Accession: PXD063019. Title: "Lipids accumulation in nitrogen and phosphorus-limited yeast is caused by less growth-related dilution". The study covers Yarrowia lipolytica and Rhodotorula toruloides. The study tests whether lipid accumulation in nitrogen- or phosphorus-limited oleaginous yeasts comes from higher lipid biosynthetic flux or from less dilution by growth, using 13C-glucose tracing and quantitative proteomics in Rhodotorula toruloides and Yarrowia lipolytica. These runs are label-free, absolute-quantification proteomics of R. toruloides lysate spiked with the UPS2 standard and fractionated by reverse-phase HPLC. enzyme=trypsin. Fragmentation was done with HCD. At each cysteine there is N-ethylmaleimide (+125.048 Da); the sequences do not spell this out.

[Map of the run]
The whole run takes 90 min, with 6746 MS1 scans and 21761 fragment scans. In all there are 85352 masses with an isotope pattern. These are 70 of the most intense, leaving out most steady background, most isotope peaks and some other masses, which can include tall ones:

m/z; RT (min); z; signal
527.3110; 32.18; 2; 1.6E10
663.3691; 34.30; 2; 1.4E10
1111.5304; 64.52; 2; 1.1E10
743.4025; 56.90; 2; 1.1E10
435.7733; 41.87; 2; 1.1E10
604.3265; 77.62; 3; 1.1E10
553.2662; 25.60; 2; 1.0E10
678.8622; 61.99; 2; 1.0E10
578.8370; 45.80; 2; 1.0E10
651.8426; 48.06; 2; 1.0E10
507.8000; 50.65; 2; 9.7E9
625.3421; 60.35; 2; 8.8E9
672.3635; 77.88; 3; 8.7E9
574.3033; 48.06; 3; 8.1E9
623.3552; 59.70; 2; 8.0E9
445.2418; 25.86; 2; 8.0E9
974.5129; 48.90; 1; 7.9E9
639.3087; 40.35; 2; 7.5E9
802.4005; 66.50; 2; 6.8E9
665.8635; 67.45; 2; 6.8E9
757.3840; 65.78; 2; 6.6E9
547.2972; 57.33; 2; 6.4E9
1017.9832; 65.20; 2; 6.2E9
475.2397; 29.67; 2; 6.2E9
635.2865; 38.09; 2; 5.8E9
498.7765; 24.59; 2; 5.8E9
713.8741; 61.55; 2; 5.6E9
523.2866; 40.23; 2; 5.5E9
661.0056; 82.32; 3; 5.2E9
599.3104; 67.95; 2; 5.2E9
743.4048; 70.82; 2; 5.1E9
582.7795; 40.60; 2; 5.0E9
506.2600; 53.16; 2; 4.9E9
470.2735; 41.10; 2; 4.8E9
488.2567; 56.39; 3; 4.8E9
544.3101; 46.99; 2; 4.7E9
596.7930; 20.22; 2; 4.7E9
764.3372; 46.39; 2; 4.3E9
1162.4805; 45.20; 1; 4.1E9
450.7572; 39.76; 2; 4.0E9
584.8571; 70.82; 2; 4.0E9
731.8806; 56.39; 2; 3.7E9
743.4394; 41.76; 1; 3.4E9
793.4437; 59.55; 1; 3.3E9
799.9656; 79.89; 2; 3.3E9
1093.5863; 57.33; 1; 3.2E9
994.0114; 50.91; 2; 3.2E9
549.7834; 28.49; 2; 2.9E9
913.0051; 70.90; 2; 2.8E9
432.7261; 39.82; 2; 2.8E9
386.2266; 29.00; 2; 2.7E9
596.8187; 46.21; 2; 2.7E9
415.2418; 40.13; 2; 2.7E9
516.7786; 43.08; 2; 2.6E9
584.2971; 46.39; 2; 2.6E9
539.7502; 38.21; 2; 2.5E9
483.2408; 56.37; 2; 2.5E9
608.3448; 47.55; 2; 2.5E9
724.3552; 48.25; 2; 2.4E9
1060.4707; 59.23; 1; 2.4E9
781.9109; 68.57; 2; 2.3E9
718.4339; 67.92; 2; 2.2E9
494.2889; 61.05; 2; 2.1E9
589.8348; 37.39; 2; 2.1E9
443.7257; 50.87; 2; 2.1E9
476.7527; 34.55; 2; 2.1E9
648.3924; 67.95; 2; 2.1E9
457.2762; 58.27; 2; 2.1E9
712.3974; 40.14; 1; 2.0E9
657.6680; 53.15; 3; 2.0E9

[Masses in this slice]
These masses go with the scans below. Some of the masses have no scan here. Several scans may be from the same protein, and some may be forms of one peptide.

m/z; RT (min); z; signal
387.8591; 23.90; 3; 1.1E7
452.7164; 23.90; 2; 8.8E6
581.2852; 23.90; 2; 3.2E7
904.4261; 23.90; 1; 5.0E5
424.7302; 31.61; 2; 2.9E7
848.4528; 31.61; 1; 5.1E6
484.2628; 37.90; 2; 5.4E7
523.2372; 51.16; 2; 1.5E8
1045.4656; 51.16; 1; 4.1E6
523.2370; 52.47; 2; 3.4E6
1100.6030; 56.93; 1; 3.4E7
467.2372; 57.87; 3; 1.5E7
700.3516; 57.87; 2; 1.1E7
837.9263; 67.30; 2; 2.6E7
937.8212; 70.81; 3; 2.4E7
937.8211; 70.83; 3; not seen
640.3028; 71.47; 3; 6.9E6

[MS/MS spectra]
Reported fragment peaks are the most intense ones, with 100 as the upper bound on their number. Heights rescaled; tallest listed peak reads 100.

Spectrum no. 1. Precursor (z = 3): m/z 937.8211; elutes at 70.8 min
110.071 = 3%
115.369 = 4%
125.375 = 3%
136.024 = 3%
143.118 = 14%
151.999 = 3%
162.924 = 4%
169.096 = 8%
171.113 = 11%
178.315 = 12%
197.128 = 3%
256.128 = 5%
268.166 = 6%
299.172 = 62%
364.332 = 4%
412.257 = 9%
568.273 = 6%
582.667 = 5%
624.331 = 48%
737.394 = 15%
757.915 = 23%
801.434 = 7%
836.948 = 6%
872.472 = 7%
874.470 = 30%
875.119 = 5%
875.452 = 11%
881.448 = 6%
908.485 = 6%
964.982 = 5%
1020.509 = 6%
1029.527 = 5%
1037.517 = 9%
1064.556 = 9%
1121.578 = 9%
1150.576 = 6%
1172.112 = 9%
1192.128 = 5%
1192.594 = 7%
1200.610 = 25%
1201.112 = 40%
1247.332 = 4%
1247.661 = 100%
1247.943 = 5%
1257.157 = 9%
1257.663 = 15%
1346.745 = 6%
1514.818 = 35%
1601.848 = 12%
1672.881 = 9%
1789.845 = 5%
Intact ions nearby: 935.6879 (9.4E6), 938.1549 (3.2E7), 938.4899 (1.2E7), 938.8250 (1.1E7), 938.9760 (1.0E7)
Likeliest peptide: AVQIGTNAQNAAASPAVPLYHLSSQFR
Est. probability: 99%
From: Cyclin-like protein (FGENESH: predicted gene_3.425, A0A0K3CB46)
Peak identities: 110.07 Imm-H, 143.12 a2, 169.10 int. PA, 171.11 b2, 197.13 int. VP, 256.13 int. ASP, 268.17 int. PAV, 299.17 b3, 412.26 b4, 624.33 y10^2, 737.39 y6, 757.92 y13^2, 801.43 y14^2, 836.95 y15^2, 872.47 y16^2, 874.47 y7, 1020.51 y8-NH3, 1029.53 b21-NH3^2, 1037.52 y8, 1064.56 y20^2, 1121.58 y21^2, 1172.11 y22^2, 1192.59 b13-H2O, 1200.61 y23^2, 1201.11 y23^2 M+1, 1247.66 y10, 1257.16 y24^2, 1257.66 y24^2 M+1, 1346.75 y11, 1514.82 y13, 1601.85 y14, 1672.88 y15

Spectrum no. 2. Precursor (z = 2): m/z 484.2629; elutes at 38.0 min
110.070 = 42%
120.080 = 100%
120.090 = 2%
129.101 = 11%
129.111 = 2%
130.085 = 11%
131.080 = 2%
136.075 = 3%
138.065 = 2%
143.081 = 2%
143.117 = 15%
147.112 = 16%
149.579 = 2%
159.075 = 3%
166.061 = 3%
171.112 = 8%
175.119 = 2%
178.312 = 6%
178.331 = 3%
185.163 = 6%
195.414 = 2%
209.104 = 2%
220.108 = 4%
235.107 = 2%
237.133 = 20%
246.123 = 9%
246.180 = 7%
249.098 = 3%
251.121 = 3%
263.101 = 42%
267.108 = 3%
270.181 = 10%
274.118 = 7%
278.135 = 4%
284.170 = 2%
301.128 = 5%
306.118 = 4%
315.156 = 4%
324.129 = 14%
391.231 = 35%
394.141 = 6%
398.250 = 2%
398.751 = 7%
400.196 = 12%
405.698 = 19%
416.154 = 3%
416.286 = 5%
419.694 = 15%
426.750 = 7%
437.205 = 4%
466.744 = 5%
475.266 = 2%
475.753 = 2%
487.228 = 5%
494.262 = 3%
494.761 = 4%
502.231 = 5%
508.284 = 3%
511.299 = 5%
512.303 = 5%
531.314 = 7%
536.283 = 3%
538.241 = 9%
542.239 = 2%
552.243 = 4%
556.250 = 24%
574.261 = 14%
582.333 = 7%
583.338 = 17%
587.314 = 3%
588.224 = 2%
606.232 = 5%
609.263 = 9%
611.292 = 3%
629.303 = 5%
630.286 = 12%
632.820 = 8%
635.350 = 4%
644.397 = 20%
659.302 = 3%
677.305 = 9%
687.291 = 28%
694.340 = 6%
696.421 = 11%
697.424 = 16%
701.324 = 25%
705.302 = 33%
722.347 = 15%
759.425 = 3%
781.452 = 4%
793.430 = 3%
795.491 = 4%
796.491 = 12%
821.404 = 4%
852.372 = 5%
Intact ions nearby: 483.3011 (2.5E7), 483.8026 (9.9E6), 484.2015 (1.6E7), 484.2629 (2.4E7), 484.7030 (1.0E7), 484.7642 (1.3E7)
Likeliest peptide: DAHLDGLVK
Est. probability: 99%
From: Structural maintenance of chromosomes protein (AAT19DRAFT_14182, A0A2T0AAX7)
Peak identities: 110.07 Imm-H, 129.10 y1-H2O, 130.09 y1-NH3, 147.11 y1, 159.08 a2, 246.18 y2, 270.18 int. GLV, 306.12 b3-H2O, 324.13 b3, 391.23 y7^2, 416.29 y4, 426.75 y8^2, 475.27 parent-H2O^2, 475.75 parent-NH3^2, 531.31 y5, 552.24 b5, 609.26 b6, 644.40 y6, 722.35 b7, 781.45 y7, 821.40 b8

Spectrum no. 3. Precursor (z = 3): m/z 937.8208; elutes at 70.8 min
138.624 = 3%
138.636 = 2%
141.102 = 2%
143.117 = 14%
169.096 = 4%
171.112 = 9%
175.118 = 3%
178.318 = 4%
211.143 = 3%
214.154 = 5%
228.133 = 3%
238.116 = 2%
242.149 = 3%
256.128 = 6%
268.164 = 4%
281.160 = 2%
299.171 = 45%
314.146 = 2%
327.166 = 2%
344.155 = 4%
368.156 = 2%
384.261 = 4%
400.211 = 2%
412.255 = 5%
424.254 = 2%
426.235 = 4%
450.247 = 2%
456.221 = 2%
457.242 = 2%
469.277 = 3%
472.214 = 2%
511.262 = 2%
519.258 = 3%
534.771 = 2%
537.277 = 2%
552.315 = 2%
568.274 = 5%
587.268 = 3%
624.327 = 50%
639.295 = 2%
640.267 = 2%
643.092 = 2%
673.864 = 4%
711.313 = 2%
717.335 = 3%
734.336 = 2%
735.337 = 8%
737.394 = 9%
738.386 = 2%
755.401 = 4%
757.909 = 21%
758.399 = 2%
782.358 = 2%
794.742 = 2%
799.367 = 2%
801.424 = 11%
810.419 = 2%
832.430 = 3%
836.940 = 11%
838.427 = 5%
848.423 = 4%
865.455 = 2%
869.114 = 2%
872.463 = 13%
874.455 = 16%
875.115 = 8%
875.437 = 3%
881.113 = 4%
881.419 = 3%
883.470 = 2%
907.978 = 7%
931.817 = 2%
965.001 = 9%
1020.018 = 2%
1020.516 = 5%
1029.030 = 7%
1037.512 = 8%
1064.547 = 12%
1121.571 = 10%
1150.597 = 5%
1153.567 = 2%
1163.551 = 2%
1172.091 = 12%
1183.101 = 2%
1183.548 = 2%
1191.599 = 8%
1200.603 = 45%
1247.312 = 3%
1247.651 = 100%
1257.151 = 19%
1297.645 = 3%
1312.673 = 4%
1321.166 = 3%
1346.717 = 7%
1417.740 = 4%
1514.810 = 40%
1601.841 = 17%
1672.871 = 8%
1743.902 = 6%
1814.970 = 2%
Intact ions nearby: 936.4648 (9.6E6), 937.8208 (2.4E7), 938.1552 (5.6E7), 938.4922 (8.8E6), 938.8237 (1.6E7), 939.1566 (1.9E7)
The same precursor as scan 1 and at about the same time. Shared peaks include that scan's y15, y15^2, y16^2, y20^2, y21^2, y22^2, y23^2 and y24^2.
Likeliest peptide: AVQIGTNAQNAAASPAVPLYHLSSQFR
Est. probability: 99%
From: Cyclin-like protein (FGENESH: predicted gene_3.425, A0A0K3CB46)
Peak identities: 141.10 int. PA-CO, 143.12 a2, 169.10 int. PA, 171.11 b2, 175.12 y1, 211.14 int. PL, 214.15 int. QI-CO, 228.13 int. VQ, 238.12 int. ASP-H2O, 242.15 int. QI, 256.13 int. ASP, 268.16 int. PAV, 281.16 b3-H2O, 299.17 b3, 314.15 int. NAQ, 327.17 int. AASP, 344.16 int. GTNA, 384.26 a4, 412.26 b4, 450.25 y3, 469.28 b5, 511.26 int. PLYH, 519.26 y8^2, 537.28 y4, 552.32 b6-H2O, 624.33 y10^2, 673.86 y11^2, 737.39 y6, 755.40 b8, 757.91 y13^2, 801.42 y14^2, 836.94 y15^2, 865.46 b9-H2O, 872.46 y16^2, 874.46 y7, 881.11 y25^3, 883.47 b9, 907.98 y17^2, 931.82 parent-H2O^3, 965.00 y18^2, 1020.02 y19-H2O^2, 1020.52 y19-NH3^2, 1029.03 y19^2, 1037.51 y8, 1064.55 y20^2, 1121.57 y21^2, 1150.60 y9, 1172.09 y22^2, 1191.60 y23-H2O^2, 1200.60 y23^2, 1247.65 y10, 1257.15 y24^2, 1297.65 b14, 1312.67 y25-NH3^2, 1321.17 y25^2, 1346.72 y11, 1417.74 y12, 1514.81 y13, 1601.84 y14, 1672.87 y15, 1743.90 y16, 1814.97 y17

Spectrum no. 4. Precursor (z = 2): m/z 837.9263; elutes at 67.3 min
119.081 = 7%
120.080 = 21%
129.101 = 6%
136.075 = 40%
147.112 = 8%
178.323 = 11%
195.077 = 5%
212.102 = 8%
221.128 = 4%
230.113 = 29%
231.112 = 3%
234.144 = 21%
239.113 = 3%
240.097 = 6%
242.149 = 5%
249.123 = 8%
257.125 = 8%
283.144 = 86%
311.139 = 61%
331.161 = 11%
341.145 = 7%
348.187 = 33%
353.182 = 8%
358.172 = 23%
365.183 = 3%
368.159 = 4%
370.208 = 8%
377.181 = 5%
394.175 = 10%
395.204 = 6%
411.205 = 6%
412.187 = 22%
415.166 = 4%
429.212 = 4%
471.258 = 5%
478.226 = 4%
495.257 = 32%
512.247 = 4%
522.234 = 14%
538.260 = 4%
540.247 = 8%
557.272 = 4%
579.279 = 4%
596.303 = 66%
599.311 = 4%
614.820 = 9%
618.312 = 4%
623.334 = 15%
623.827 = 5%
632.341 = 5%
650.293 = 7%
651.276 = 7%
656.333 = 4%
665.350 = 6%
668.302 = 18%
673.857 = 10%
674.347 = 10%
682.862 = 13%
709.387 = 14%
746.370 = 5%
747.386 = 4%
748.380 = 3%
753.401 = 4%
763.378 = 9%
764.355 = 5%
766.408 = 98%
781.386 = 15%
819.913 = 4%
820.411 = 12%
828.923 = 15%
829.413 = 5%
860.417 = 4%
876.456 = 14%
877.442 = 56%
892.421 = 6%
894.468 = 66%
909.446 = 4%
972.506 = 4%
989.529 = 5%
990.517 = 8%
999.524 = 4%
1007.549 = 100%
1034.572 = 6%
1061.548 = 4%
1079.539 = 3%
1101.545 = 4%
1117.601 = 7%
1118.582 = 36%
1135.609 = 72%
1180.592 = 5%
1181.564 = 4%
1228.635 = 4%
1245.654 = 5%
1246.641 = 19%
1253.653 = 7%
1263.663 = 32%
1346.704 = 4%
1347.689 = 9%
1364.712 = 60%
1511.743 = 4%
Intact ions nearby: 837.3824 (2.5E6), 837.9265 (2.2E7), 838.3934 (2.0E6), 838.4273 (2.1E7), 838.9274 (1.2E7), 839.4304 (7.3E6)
Likeliest peptide: YFTQQLQGLTFNSK
Est. probability: 99%
From: CID domain-containing protein (AAT19DRAFT_16246, A0A2T0A661)
Peak identities: 120.08 Imm-F, 129.10 y1-H2O, 136.08 Imm-Y, 147.11 y1, 212.10 int. TQ-H2O, 221.13 int. FT-CO, 230.11 int. TQ, 231.11 int. FT-H2O, 234.14 y2, 242.15 int. QL, 249.12 int. FT, 257.13 int. QQ, 283.14 a2, 311.14 b2, 331.16 y3-NH3, 348.19 y3, 358.17 int. TQQ, 370.21 int. QQL, 377.18 int. FTQ, 394.18 b3-H2O, 412.19 b3, 471.26 int. TQQL, 478.23 y4-NH3, 495.26 y4, 512.25 a4, 522.23 b4-H2O, 540.25 b4, 579.28 y5-NH3, 596.30 y5, 623.33 y11-H2O^2, 623.83 y11-NH3^2, 632.34 y11^2, 650.29 b5-H2O, 651.28 b5-NH3, 668.30 b5, 673.86 y12-H2O^2, 674.35 y12-NH3^2, 682.86 y12^2, 709.39 y6, 747.39 y13-H2O^2, 763.38 b6-H2O, 764.36 b6-NH3, 766.41 y7, 781.39 b6, 828.92 parent-H2O^2, 829.41 parent-NH3^2, 876.46 y8-H2O, 877.44 y8-NH3, 892.42 b7-NH3, 894.47 y8, 909.45 b7, 990.52 y9-NH3, 1007.55 y9, 1061.55 b9-H2O, 1117.60 y10-H2O, 1118.58 y10-NH3, 1135.61 y10, 1180.59 b10, 1245.65 y11-H2O, 1246.64 y11-NH3, 1263.66 y11, 1346.70 y12-H2O, 1347.69 y12-NH3, 1364.71 y12

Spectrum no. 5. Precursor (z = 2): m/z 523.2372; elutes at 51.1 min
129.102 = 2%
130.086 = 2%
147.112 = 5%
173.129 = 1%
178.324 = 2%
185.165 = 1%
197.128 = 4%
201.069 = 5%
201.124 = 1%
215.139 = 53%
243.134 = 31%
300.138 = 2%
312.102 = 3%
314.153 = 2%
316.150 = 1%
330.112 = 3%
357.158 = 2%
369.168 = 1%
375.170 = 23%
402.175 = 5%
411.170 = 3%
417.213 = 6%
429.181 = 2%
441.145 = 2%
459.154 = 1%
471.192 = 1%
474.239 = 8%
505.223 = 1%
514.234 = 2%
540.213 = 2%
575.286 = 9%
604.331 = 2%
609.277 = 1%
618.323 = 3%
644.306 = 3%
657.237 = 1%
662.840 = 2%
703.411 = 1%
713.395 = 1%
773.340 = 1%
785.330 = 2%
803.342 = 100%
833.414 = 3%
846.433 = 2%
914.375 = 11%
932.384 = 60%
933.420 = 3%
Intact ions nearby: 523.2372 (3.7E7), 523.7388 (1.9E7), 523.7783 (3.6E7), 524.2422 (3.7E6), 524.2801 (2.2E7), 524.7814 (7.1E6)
Likeliest peptide: LECTVCK
Est. probability: 99%
From: Large ribosomal subunit protein eL42 (FGENESH: predicted gene_12.275, A0A0K3CKR0)
Peak identities: 129.10 y1-H2O, 130.09 y1-NH3, 147.11 y1, 173.13 int. TV-CO, 201.12 int. TV, 215.14 a2, 243.13 b2, 312.10 int. CT-H2O, 330.11 int. CT, 357.16 y2-H2O, 375.17 y2, 402.18 y5^2, 411.17 int. CTV-H2O, 429.18 int. CTV, 441.15 int. ECT-H2O, 459.15 int. ECT, 471.19 b3, 474.24 y3, 514.23 parent-H2O^2, 575.29 y4, 657.24 int. CTVC, 785.33 y5-H2O, 803.34 y5, 914.38 y6-H2O, 932.38 y6

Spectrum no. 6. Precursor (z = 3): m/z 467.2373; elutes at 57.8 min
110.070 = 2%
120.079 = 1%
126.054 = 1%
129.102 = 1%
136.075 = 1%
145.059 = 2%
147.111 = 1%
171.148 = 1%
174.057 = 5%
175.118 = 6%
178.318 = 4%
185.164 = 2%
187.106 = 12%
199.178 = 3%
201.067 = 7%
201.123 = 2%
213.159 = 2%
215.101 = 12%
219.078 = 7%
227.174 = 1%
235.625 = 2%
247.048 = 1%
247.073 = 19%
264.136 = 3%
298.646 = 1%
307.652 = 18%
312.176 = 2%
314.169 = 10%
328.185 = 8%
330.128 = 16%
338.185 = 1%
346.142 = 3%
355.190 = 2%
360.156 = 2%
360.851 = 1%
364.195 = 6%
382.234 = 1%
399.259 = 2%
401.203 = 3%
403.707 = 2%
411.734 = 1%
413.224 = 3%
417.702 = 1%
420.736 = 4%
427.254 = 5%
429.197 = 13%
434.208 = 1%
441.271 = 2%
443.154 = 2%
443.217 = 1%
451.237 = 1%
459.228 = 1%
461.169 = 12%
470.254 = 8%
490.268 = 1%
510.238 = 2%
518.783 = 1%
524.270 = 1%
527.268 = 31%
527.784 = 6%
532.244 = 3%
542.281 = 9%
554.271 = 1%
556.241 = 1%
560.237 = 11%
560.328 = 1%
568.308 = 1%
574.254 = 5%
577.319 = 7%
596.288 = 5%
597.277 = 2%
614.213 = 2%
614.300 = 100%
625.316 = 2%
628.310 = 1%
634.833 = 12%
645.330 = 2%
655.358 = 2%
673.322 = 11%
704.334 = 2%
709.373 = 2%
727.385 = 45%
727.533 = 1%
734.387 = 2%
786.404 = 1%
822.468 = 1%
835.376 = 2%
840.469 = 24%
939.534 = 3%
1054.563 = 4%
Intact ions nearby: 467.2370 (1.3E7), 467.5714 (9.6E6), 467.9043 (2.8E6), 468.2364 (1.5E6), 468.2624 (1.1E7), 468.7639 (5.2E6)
Likeliest peptide: MDVDVLISGGTHR
Est. probability: 99%
From: Vacuolar protein sorting-associated protein 29 (FGENESH: predicted gene_6.161, A0A0K3CEM8)
Peak identities: 110.07 Imm-H, 145.06 int. SG, 175.12 y1, 185.16 int. VL-CO, 187.11 int. DV-CO, 199.18 int. LI-CO, 201.12 int. IS, 213.16 int. VL, 215.10 int. DV, 219.08 a2, 227.17 int. LI, 235.63 y4^2, 247.07 b2, 264.14 y5^2, 298.65 y6-H2O^2, 307.65 y6^2, 312.18 y2, 314.17 int. VDV, 328.19 int. DVL, 330.13 int. DVD, 346.14 b3, 355.19 y7-H2O^2, 364.20 y7^2, 411.73 y8-H2O^2, 413.22 y3, 420.74 y8^2, 427.25 int. VDVL, 429.20 int. DVDV, 441.27 int. DVLI, 443.15 b4-H2O, 461.17 b4, 510.24 y5-NH3, 518.78 y10-H2O^2, 527.27 y5, 527.78 y10^2, 532.24 a5, 560.24 b5, 568.31 y11-H2O^2, 577.32 y11^2, 596.29 y6-H2O, 597.28 y6-NH3, 614.30 y6, 634.83 y12^2, 645.33 a6, 673.32 b6, 709.37 y7-H2O, 727.39 y7, 786.40 b7, 840.47 y8, 939.53 y9, 1054.56 y10

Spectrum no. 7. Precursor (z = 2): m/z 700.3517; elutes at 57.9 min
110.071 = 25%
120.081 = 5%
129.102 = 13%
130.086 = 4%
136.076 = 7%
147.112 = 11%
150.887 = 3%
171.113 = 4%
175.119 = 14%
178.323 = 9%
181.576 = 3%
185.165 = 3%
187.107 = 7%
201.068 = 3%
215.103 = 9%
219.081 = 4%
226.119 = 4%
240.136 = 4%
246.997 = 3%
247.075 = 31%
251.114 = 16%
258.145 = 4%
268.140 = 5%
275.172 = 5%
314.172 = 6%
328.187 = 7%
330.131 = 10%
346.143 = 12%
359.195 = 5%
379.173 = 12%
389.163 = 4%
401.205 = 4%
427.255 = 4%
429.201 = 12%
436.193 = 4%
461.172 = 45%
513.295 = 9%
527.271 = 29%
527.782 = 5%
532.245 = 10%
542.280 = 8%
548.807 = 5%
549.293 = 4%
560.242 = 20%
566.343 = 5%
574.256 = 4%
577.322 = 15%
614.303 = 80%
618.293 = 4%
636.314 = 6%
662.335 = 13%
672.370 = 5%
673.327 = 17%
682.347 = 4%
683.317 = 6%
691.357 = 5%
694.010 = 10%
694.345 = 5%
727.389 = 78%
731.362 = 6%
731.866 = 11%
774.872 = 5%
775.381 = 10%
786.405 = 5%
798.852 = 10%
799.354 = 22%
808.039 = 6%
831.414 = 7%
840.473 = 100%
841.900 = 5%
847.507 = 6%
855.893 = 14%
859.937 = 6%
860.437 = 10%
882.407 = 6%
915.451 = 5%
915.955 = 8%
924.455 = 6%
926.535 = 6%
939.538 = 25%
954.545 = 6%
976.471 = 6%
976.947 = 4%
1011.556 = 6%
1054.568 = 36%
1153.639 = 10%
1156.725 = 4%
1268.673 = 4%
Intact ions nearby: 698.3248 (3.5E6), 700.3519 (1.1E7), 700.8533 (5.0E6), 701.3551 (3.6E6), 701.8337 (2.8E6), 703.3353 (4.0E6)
Same neutral mass as scan 6, in a different charge state and at about the same time. The peaks in common include scan 6's y5, y6, y7, y8, y9, y10, y10^2 and y11^2.
Likeliest peptide: MDVDVLISGGTHR
Est. probability: 99%
From: Vacuolar protein sorting-associated protein 29 (FGENESH: predicted gene_6.161, A0A0K3CEM8)
Peak identities: 110.07 Imm-H, 175.12 y1, 187.11 int. DV-CO, 215.10 int. DV, 219.08 a2, 240.14 int. ISG-H2O, 247.08 b2, 258.15 int. ISG, 314.17 int. VDV, 328.19 int. DVL, 330.13 int. DVD, 346.14 b3, 427.26 int. VDVL, 429.20 int. DVDV, 461.17 b4, 527.27 y5, 527.78 y10^2, 532.25 a5, 560.24 b5, 577.32 y11^2, 614.30 y6, 673.33 b6, 691.36 parent-H2O^2, 727.39 y7, 786.41 b7, 840.47 y8, 939.54 y9, 1054.57 y10, 1153.64 y11, 1268.67 y12

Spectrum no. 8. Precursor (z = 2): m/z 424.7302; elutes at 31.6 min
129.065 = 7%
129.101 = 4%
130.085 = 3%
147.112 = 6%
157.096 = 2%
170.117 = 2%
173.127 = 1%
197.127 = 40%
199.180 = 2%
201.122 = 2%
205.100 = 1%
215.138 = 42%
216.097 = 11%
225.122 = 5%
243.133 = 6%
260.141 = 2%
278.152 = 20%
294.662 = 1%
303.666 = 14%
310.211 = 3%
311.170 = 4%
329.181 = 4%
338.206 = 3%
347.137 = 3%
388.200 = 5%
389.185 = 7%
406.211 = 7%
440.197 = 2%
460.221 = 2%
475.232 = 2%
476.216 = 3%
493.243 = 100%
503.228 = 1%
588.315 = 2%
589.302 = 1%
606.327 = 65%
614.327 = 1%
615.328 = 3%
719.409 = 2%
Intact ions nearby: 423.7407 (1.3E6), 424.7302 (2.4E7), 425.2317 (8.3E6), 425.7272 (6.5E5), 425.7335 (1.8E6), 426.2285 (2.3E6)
Likeliest peptide: EIISQMK
Est. probability: 99%
From: Mitochondrial import inner membrane translocase subunit TIM22 (RHTO0S_10e04434g, A0A061B541)
Peak identities: 129.10 y1-H2O, 130.09 y1-NH3, 147.11 y1, 173.13 int. IS-CO, 201.12 int. IS, 215.14 a2, 216.10 int. SQ, 225.12 b2-H2O, 243.13 b2, 260.14 y2-H2O, 278.15 y2, 294.66 y5-H2O^2, 303.67 y5^2, 311.17 int. ISQ-H2O, 329.18 int. ISQ, 338.21 b3-H2O, 347.14 int. SQM, 388.20 y3-H2O, 389.19 y3-NH3, 406.21 y3, 460.22 int. ISQM, 475.23 y4-H2O, 476.22 y4-NH3, 493.24 y4, 588.32 y5-H2O, 589.30 y5-NH3, 606.33 y5, 719.41 y6

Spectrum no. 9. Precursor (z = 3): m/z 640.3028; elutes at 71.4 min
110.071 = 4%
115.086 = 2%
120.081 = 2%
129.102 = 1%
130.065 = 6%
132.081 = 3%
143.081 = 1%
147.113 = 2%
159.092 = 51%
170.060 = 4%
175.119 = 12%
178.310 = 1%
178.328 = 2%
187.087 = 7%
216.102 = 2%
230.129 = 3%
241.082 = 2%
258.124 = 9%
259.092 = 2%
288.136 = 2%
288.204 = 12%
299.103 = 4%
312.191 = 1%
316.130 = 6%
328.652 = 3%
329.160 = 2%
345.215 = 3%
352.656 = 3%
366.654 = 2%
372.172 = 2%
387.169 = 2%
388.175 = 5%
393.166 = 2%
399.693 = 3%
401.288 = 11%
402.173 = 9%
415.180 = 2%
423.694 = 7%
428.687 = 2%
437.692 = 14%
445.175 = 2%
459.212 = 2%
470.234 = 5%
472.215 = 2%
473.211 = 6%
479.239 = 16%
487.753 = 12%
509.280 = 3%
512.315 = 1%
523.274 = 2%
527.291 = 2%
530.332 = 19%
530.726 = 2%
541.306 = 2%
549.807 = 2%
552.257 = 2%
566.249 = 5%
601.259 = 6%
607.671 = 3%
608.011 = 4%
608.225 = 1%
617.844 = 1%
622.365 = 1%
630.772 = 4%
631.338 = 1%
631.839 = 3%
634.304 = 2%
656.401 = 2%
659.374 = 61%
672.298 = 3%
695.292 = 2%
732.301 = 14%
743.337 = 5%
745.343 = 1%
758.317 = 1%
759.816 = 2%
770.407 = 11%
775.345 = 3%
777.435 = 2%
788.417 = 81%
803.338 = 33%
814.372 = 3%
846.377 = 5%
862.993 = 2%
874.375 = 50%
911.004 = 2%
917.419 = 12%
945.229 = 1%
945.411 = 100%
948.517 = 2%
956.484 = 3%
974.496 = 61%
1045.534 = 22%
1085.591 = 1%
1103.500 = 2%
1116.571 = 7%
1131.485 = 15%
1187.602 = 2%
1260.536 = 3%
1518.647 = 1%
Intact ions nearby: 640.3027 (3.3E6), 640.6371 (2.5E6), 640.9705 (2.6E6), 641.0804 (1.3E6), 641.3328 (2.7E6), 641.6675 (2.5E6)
Likeliest peptide: AERDEMAAAWEEEILR
Est. probability: 99%
From: CID domain-containing protein (AAT19DRAFT_16246, A0A2T0A661)
Peak identities: 115.09 int. AA-CO, 143.08 int. AA, 159.09 Imm-W, 175.12 y1, 230.13 int. AW-CO, 241.08 int. EE-H2O, 258.12 int. AW, 259.09 int. EE, 288.14 int. WE-CO, 288.20 y2, 316.13 int. WE, 329.16 int. AAW, 366.65 b6^2, 387.17 int. AWE, 393.17 b7-H2O^2, 401.29 y3, 402.17 b7^2, 428.69 b8-H2O^2, 437.69 b8^2, 445.18 int. WEE, 472.22 b4, 473.21 b9^2, 479.24 y7-NH3^2, 487.75 y7^2, 523.27 y8^2, 530.33 y4, 566.25 b10^2, 601.26 b5, 630.77 b11^2, 634.30 parent-H2O^3, 659.37 y5, 695.29 b12^2, 732.30 b6, 759.82 b13^2, 770.41 y6-H2O, 775.35 a7, 788.42 y6, 803.34 b7, 846.38 a8, 874.38 b8, 917.42 a9, 945.41 b9, 956.48 y7-H2O, 974.50 y7, 1045.53 y8, 1103.50 a10, 1116.57 y9, 1131.49 b10, 1187.60 y10, 1260.54 b11

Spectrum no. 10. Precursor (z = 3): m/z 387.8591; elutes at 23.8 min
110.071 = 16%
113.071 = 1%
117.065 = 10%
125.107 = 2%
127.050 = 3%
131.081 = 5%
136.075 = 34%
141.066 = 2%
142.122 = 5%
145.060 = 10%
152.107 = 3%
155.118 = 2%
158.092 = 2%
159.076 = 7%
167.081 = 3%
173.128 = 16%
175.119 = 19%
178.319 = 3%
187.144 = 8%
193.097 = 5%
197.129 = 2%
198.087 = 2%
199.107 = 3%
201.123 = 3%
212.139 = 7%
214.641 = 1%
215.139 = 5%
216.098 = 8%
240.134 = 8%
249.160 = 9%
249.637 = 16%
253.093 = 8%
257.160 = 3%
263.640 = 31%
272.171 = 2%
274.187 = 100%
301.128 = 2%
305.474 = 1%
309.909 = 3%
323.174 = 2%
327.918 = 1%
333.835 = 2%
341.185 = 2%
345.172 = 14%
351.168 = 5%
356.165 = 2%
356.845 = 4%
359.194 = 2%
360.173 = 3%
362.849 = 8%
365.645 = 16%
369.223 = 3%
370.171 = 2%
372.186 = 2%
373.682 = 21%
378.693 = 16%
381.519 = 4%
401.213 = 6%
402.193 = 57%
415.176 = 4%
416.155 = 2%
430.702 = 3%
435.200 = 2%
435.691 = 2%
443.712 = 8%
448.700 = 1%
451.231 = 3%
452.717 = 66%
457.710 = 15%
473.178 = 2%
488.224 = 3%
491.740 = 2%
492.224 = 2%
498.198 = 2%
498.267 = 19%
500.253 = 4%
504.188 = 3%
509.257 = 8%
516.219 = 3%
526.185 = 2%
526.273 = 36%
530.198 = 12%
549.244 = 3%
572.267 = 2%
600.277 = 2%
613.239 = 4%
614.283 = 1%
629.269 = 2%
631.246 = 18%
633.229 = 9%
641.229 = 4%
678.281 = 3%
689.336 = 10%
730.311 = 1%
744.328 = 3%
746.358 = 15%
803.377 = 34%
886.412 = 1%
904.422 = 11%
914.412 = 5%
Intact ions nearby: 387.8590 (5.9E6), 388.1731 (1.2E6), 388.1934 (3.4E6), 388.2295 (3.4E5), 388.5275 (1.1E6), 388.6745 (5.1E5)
Likeliest peptide: GSLTGGYHDVR
Est. probability: 99%
From: Structural maintenance of chromosomes protein (AAT19DRAFT_14182, A0A2T0AAX7)
Peak identities: 110.07 Imm-H, 117.07 a2, 127.05 b2-H2O, 131.08 int. TG-CO, 136.08 Imm-Y, 141.07 int. TG-H2O, 145.06 b2, 158.09 y1-NH3, 159.08 int. TG, 173.13 int. SL-CO, 175.12 y1, 187.14 int. LT-CO, 197.13 int. LT-H2O, 198.09 int. TGG-H2O, 201.12 int. SL, 215.14 int. LT, 216.10 int. TGG, 240.13 b3-H2O, 253.09 int. HD, 257.16 y2-NH3, 263.64 y4^2, 274.19 y2, 301.13 int. YH, 341.19 b4-H2O, 345.17 y5^2, 359.19 b4, 372.19 y3-NH3, 373.68 y6^2, 402.19 y7^2, 415.18 int. GGYH, 416.16 int. YHD, 435.69 b9-H2O^2, 443.71 y8-H2O^2, 452.72 y8^2, 473.18 int. GYHD, 500.25 y9-H2O^2, 509.26 y9^2, 526.27 y4, 689.34 y5, 746.36 y6, 803.38 y7, 886.41 y8-H2O, 904.42 y8

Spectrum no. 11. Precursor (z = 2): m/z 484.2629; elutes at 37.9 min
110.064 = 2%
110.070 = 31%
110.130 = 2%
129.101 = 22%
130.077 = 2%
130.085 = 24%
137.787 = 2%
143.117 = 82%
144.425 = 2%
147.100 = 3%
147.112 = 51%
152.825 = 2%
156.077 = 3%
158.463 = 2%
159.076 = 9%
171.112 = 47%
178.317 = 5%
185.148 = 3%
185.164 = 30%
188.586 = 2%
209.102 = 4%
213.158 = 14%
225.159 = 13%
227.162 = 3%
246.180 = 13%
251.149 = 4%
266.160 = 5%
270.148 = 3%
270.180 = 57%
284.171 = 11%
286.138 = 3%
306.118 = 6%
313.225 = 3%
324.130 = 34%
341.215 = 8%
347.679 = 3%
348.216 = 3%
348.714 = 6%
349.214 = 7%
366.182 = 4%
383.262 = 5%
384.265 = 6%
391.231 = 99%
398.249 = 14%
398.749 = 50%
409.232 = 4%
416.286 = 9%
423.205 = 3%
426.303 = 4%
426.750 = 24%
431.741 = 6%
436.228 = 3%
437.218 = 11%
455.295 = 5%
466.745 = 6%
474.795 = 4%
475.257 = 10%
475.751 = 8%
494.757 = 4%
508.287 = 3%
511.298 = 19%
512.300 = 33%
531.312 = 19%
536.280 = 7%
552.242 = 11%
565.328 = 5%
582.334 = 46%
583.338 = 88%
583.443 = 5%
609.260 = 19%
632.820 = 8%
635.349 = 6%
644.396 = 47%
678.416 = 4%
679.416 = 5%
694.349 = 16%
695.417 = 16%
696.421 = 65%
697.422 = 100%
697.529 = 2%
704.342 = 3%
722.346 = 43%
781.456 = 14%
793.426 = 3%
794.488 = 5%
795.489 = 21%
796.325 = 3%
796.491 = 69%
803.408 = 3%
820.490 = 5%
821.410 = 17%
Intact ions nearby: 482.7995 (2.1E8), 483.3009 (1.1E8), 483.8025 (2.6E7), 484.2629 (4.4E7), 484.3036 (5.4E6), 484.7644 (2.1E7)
The same precursor as scan 2 and at about the same time. The peaks in common include that scan's y1, y2, y4, y5, y6, y7, y7^2 and y8^2.
Likeliest peptide: DAHLDGLVK
Est. probability: 99%
From: Structural maintenance of chromosomes protein (AAT19DRAFT_14182, A0A2T0AAX7)
Peak identities: 110.07 Imm-H, 129.10 y1-H2O, 130.09 y1-NH3, 147.11 y1, 159.08 a2, 246.18 y2, 266.16 y5^2, 286.14 int. LDG, 306.12 b3-H2O, 324.13 b3, 391.23 y7^2, 416.29 y4, 426.75 y8^2, 437.22 b4, 475.26 parent-H2O^2, 475.75 parent-NH3^2, 531.31 y5, 552.24 b5, 609.26 b6, 644.40 y6, 694.35 a7, 722.35 b7, 781.46 y7, 803.41 b8-H2O, 821.41 b8
Looks chimeric with: GIVIAGGLHK, 2+, precursor 482.80. Ions: 171.11 b2, 270.18 b3, 284.17 y2, 383.26 b4, 511.30 y5, 582.33 y6, 695.42 y7, 794.49 y8

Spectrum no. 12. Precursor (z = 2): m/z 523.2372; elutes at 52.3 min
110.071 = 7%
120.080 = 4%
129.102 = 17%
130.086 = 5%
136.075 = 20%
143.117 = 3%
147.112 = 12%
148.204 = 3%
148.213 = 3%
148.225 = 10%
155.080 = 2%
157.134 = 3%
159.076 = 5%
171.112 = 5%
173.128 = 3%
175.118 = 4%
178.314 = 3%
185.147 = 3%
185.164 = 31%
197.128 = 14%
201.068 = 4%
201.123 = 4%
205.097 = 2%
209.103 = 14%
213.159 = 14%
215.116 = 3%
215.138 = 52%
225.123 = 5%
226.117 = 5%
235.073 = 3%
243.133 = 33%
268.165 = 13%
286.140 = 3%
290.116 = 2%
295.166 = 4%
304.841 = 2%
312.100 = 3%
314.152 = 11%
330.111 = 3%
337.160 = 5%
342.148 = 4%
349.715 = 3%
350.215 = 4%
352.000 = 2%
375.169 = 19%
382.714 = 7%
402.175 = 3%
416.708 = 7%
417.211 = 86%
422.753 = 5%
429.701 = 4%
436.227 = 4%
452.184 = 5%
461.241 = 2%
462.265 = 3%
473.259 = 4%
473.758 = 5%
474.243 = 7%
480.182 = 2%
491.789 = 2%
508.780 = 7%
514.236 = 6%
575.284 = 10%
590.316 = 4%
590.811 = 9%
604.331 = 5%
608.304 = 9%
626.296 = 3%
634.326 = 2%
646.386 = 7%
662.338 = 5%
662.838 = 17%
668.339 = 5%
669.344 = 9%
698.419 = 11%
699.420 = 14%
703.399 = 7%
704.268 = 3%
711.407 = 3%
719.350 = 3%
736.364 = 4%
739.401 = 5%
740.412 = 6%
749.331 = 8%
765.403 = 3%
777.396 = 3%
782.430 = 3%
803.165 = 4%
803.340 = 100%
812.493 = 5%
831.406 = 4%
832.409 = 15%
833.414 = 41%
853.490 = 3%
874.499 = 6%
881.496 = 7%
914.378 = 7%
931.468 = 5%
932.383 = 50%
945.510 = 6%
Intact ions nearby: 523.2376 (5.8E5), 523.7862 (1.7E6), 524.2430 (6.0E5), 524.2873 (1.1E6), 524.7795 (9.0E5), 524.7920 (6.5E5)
The same precursor as scan 5. The peaks in common include that scan's b2, y1, y2, y4, y5, y5^2 and y6.
Likeliest peptide: LECTVCK
Est. probability: 99%
From: Large ribosomal subunit protein eL42 (FGENESH: predicted gene_12.275, A0A0K3CKR0)
Peak identities: 129.10 y1-H2O, 130.09 y1-NH3, 147.11 y1, 215.14 a2, 225.12 b2-H2O, 243.13 b2, 375.17 y2, 402.18 y5^2, 514.24 parent-H2O^2, 575.28 y4, 803.34 y5, 914.38 y6-H2O, 932.38 y6

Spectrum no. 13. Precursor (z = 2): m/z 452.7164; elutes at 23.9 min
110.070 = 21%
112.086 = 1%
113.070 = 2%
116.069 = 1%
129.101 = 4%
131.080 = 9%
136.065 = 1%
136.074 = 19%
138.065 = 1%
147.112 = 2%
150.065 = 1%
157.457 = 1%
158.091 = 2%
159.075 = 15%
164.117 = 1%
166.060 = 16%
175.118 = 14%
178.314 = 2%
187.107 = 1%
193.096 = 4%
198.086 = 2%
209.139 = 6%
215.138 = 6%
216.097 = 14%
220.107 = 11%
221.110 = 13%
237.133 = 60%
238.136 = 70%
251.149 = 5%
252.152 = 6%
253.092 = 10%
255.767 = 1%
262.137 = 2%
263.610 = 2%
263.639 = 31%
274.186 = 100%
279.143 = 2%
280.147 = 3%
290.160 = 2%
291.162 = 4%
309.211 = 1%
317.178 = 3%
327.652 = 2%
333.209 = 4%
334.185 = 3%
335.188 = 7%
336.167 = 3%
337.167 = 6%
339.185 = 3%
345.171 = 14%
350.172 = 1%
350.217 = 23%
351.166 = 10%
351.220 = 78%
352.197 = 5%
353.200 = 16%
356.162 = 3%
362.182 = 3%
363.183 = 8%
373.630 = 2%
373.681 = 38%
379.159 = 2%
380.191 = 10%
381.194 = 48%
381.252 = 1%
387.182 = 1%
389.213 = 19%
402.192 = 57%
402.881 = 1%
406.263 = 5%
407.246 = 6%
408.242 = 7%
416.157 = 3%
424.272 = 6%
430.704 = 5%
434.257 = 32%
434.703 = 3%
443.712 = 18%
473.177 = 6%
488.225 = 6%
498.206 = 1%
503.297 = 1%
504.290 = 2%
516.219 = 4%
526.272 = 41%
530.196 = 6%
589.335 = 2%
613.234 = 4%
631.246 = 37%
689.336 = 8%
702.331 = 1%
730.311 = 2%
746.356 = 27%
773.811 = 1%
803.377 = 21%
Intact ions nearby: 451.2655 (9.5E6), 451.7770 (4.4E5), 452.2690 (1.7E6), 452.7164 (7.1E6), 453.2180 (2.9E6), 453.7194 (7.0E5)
Relative to scan 10, this peptide measures about 257.14 Da lighter. The two peak together, so the shorter may have broken off the longer in the ion source. Recurring here: that scan's y4, y4^2, y5, y5^2, y6, y6^2, y7 and y7^2.
Likeliest peptide: TGGYHDVR
Est. probability: 99%
From: Structural maintenance of chromosomes protein (AAT19DRAFT_14182, A0A2T0AAX7)
Peak identities: 110.07 Imm-H, 112.09 Imm-R-NH3, 131.08 a2, 136.07 Imm-Y, 158.09 y1-NH3, 159.08 b2, 175.12 y1, 198.09 b3-H2O, 216.10 b3, 253.09 int. HD, 263.64 y4^2, 274.19 y2, 336.17 y5-H2O^2, 345.17 y5^2, 351.17 a4, 373.68 y6^2, 379.16 b4, 389.21 y3, 402.19 y7^2, 416.16 int. YHD, 443.71 parent-H2O^2, 473.18 int. GYHD, 488.23 a5, 498.21 b5-H2O, 516.22 b5, 526.27 y4, 613.23 b6-H2O, 631.25 b6, 689.34 y5, 730.31 b7, 746.36 y6, 803.38 y7

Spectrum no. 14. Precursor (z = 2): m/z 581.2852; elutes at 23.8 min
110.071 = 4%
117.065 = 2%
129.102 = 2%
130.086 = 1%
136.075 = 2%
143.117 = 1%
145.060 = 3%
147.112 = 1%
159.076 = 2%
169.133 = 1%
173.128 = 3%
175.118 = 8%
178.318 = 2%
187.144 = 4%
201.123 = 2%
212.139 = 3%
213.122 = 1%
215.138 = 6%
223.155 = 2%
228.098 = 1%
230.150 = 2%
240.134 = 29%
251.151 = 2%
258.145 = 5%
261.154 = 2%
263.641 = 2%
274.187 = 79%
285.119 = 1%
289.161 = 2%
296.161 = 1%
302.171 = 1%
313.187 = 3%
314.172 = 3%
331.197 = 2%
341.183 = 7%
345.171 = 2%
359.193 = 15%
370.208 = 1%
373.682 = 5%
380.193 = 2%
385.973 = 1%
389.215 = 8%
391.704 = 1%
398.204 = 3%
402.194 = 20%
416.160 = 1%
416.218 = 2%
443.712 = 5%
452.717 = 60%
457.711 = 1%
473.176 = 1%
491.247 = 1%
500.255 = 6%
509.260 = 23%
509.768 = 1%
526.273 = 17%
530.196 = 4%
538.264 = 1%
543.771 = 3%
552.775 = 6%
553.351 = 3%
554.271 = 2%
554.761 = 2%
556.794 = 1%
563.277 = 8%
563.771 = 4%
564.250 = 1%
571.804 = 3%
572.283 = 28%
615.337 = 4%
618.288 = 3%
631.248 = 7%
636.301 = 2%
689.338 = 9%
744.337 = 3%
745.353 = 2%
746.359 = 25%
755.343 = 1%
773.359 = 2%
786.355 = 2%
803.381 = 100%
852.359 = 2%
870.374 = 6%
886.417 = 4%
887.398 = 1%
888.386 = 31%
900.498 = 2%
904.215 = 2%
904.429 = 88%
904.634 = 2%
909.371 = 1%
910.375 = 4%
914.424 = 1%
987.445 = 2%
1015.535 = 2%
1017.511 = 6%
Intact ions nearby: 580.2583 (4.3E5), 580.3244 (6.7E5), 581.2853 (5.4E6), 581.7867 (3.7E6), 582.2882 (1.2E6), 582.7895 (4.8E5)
Same neutral mass as scan 10, at another charge and at about the same time. Shared peaks include that scan's y5^2, y6, y6^2, y7, y7^2, y8, y8^2 and y9^2.
Likeliest peptide: GSLTGGYHDVR
Est. probability: 99%
From: Structural maintenance of chromosomes protein (AAT19DRAFT_14182, A0A2T0AAX7)
Peak identities: 110.07 Imm-H, 117.07 a2, 136.08 Imm-Y, 145.06 b2, 159.08 int. TG, 173.13 int. SL-CO, 175.12 y1, 187.14 int. LT-CO, 201.12 int. SL, 215.14 int. LT, 230.15 a3, 240.13 b3-H2O, 258.15 b3, 274.19 y2, 302.17 int. SLT, 331.20 a4, 341.18 b4-H2O, 345.17 y5^2, 359.19 b4, 373.68 y6^2, 389.22 y3, 398.20 b5-H2O, 402.19 y7^2, 416.16 int. YHD, 416.22 b5, 443.71 y8-H2O^2, 452.72 y8^2, 473.18 int. GYHD, 500.26 y9-H2O^2, 509.26 y9^2, 526.27 y4, 543.77 y10-H2O^2, 552.78 y10^2, 572.28 parent-H2O^2, 618.29 b7-H2O, 636.30 b7, 689.34 y5, 746.36 y6, 755.34 b8-H2O, 773.36 b8, 786.36 y7-NH3, 803.38 y7, 870.37 b9-H2O, 886.42 y8-H2O, 887.40 y8-NH3, 888.39 b9, 904.43 y8, 987.45 b10, 1017.51 y9

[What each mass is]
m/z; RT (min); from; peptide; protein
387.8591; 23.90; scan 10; GSLTGGYHDVR; Structural maintenance of chromosomes protein (A0A2T0AAX7)
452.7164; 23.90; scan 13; TGGYHDVR; Structural maintenance of chromosomes protein (A0A2T0AAX7)
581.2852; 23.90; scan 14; GSLTGGYHDVR; Structural maintenance of chromosomes protein (A0A2T0AAX7)
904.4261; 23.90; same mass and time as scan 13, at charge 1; TGGYHDVR; Structural maintenance of chromosomes protein (A0A2T0AAX7)
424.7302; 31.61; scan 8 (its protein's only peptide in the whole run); EIISQMK; Mitochondrial import inner membrane translocase subunit TIM22 (A0A061B541) (rests on one peptide)
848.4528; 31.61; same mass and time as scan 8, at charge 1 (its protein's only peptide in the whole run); EIISQMK; Mitochondrial import inner membrane translocase subunit TIM22 (A0A061B541) (rests on one peptide)
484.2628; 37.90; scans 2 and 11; DAHLDGLVK; Structural maintenance of chromosomes protein (A0A2T0AAX7)
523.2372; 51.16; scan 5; LECTVCK; Large ribosomal subunit protein eL42 (A0A0K3CKR0)
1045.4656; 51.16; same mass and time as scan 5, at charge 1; LECTVCK; Large ribosomal subunit protein eL42 (A0A0K3CKR0)
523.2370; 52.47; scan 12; LECTVCK; Large ribosomal subunit protein eL42 (A0A0K3CKR0)
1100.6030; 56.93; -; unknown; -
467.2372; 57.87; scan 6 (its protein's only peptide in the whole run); MDVDVLISGGTHR; Vacuolar protein sorting-associated protein 29 (A0A0K3CEM8) (rests on one peptide)
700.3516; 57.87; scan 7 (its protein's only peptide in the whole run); MDVDVLISGGTHR; Vacuolar protein sorting-associated protein 29 (A0A0K3CEM8) (rests on one peptide)
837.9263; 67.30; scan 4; YFTQQLQGLTFNSK; CID domain-containing protein (A0A2T0A661)
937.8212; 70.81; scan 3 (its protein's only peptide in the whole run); AVQIGTNAQNAAASPAVPLYHLSSQFR; Cyclin-like protein (A0A0K3CB46) (rests on one peptide)
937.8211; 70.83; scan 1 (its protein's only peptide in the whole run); AVQIGTNAQNAAASPAVPLYHLSSQFR; Cyclin-like protein (A0A0K3CB46) (rests on one peptide)
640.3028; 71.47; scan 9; AERDEMAAAWEEEILR; CID domain-containing protein (A0A2T0A661)

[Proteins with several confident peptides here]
- Scans 2, 10, 11, 13 and 14: 3 peptides of Structural maintenance of chromosomes protein (AAT19DRAFT_14182, A0A2T0AAX7). These scans cover residues 428-436 and 689-699 of its 1246 residues.
- Scans 4 and 9: 2 peptides of CID domain-containing protein (AAT19DRAFT_16246, A0A2T0A661). These scans cover residues 146-159 and 478-493 of its 784 residues.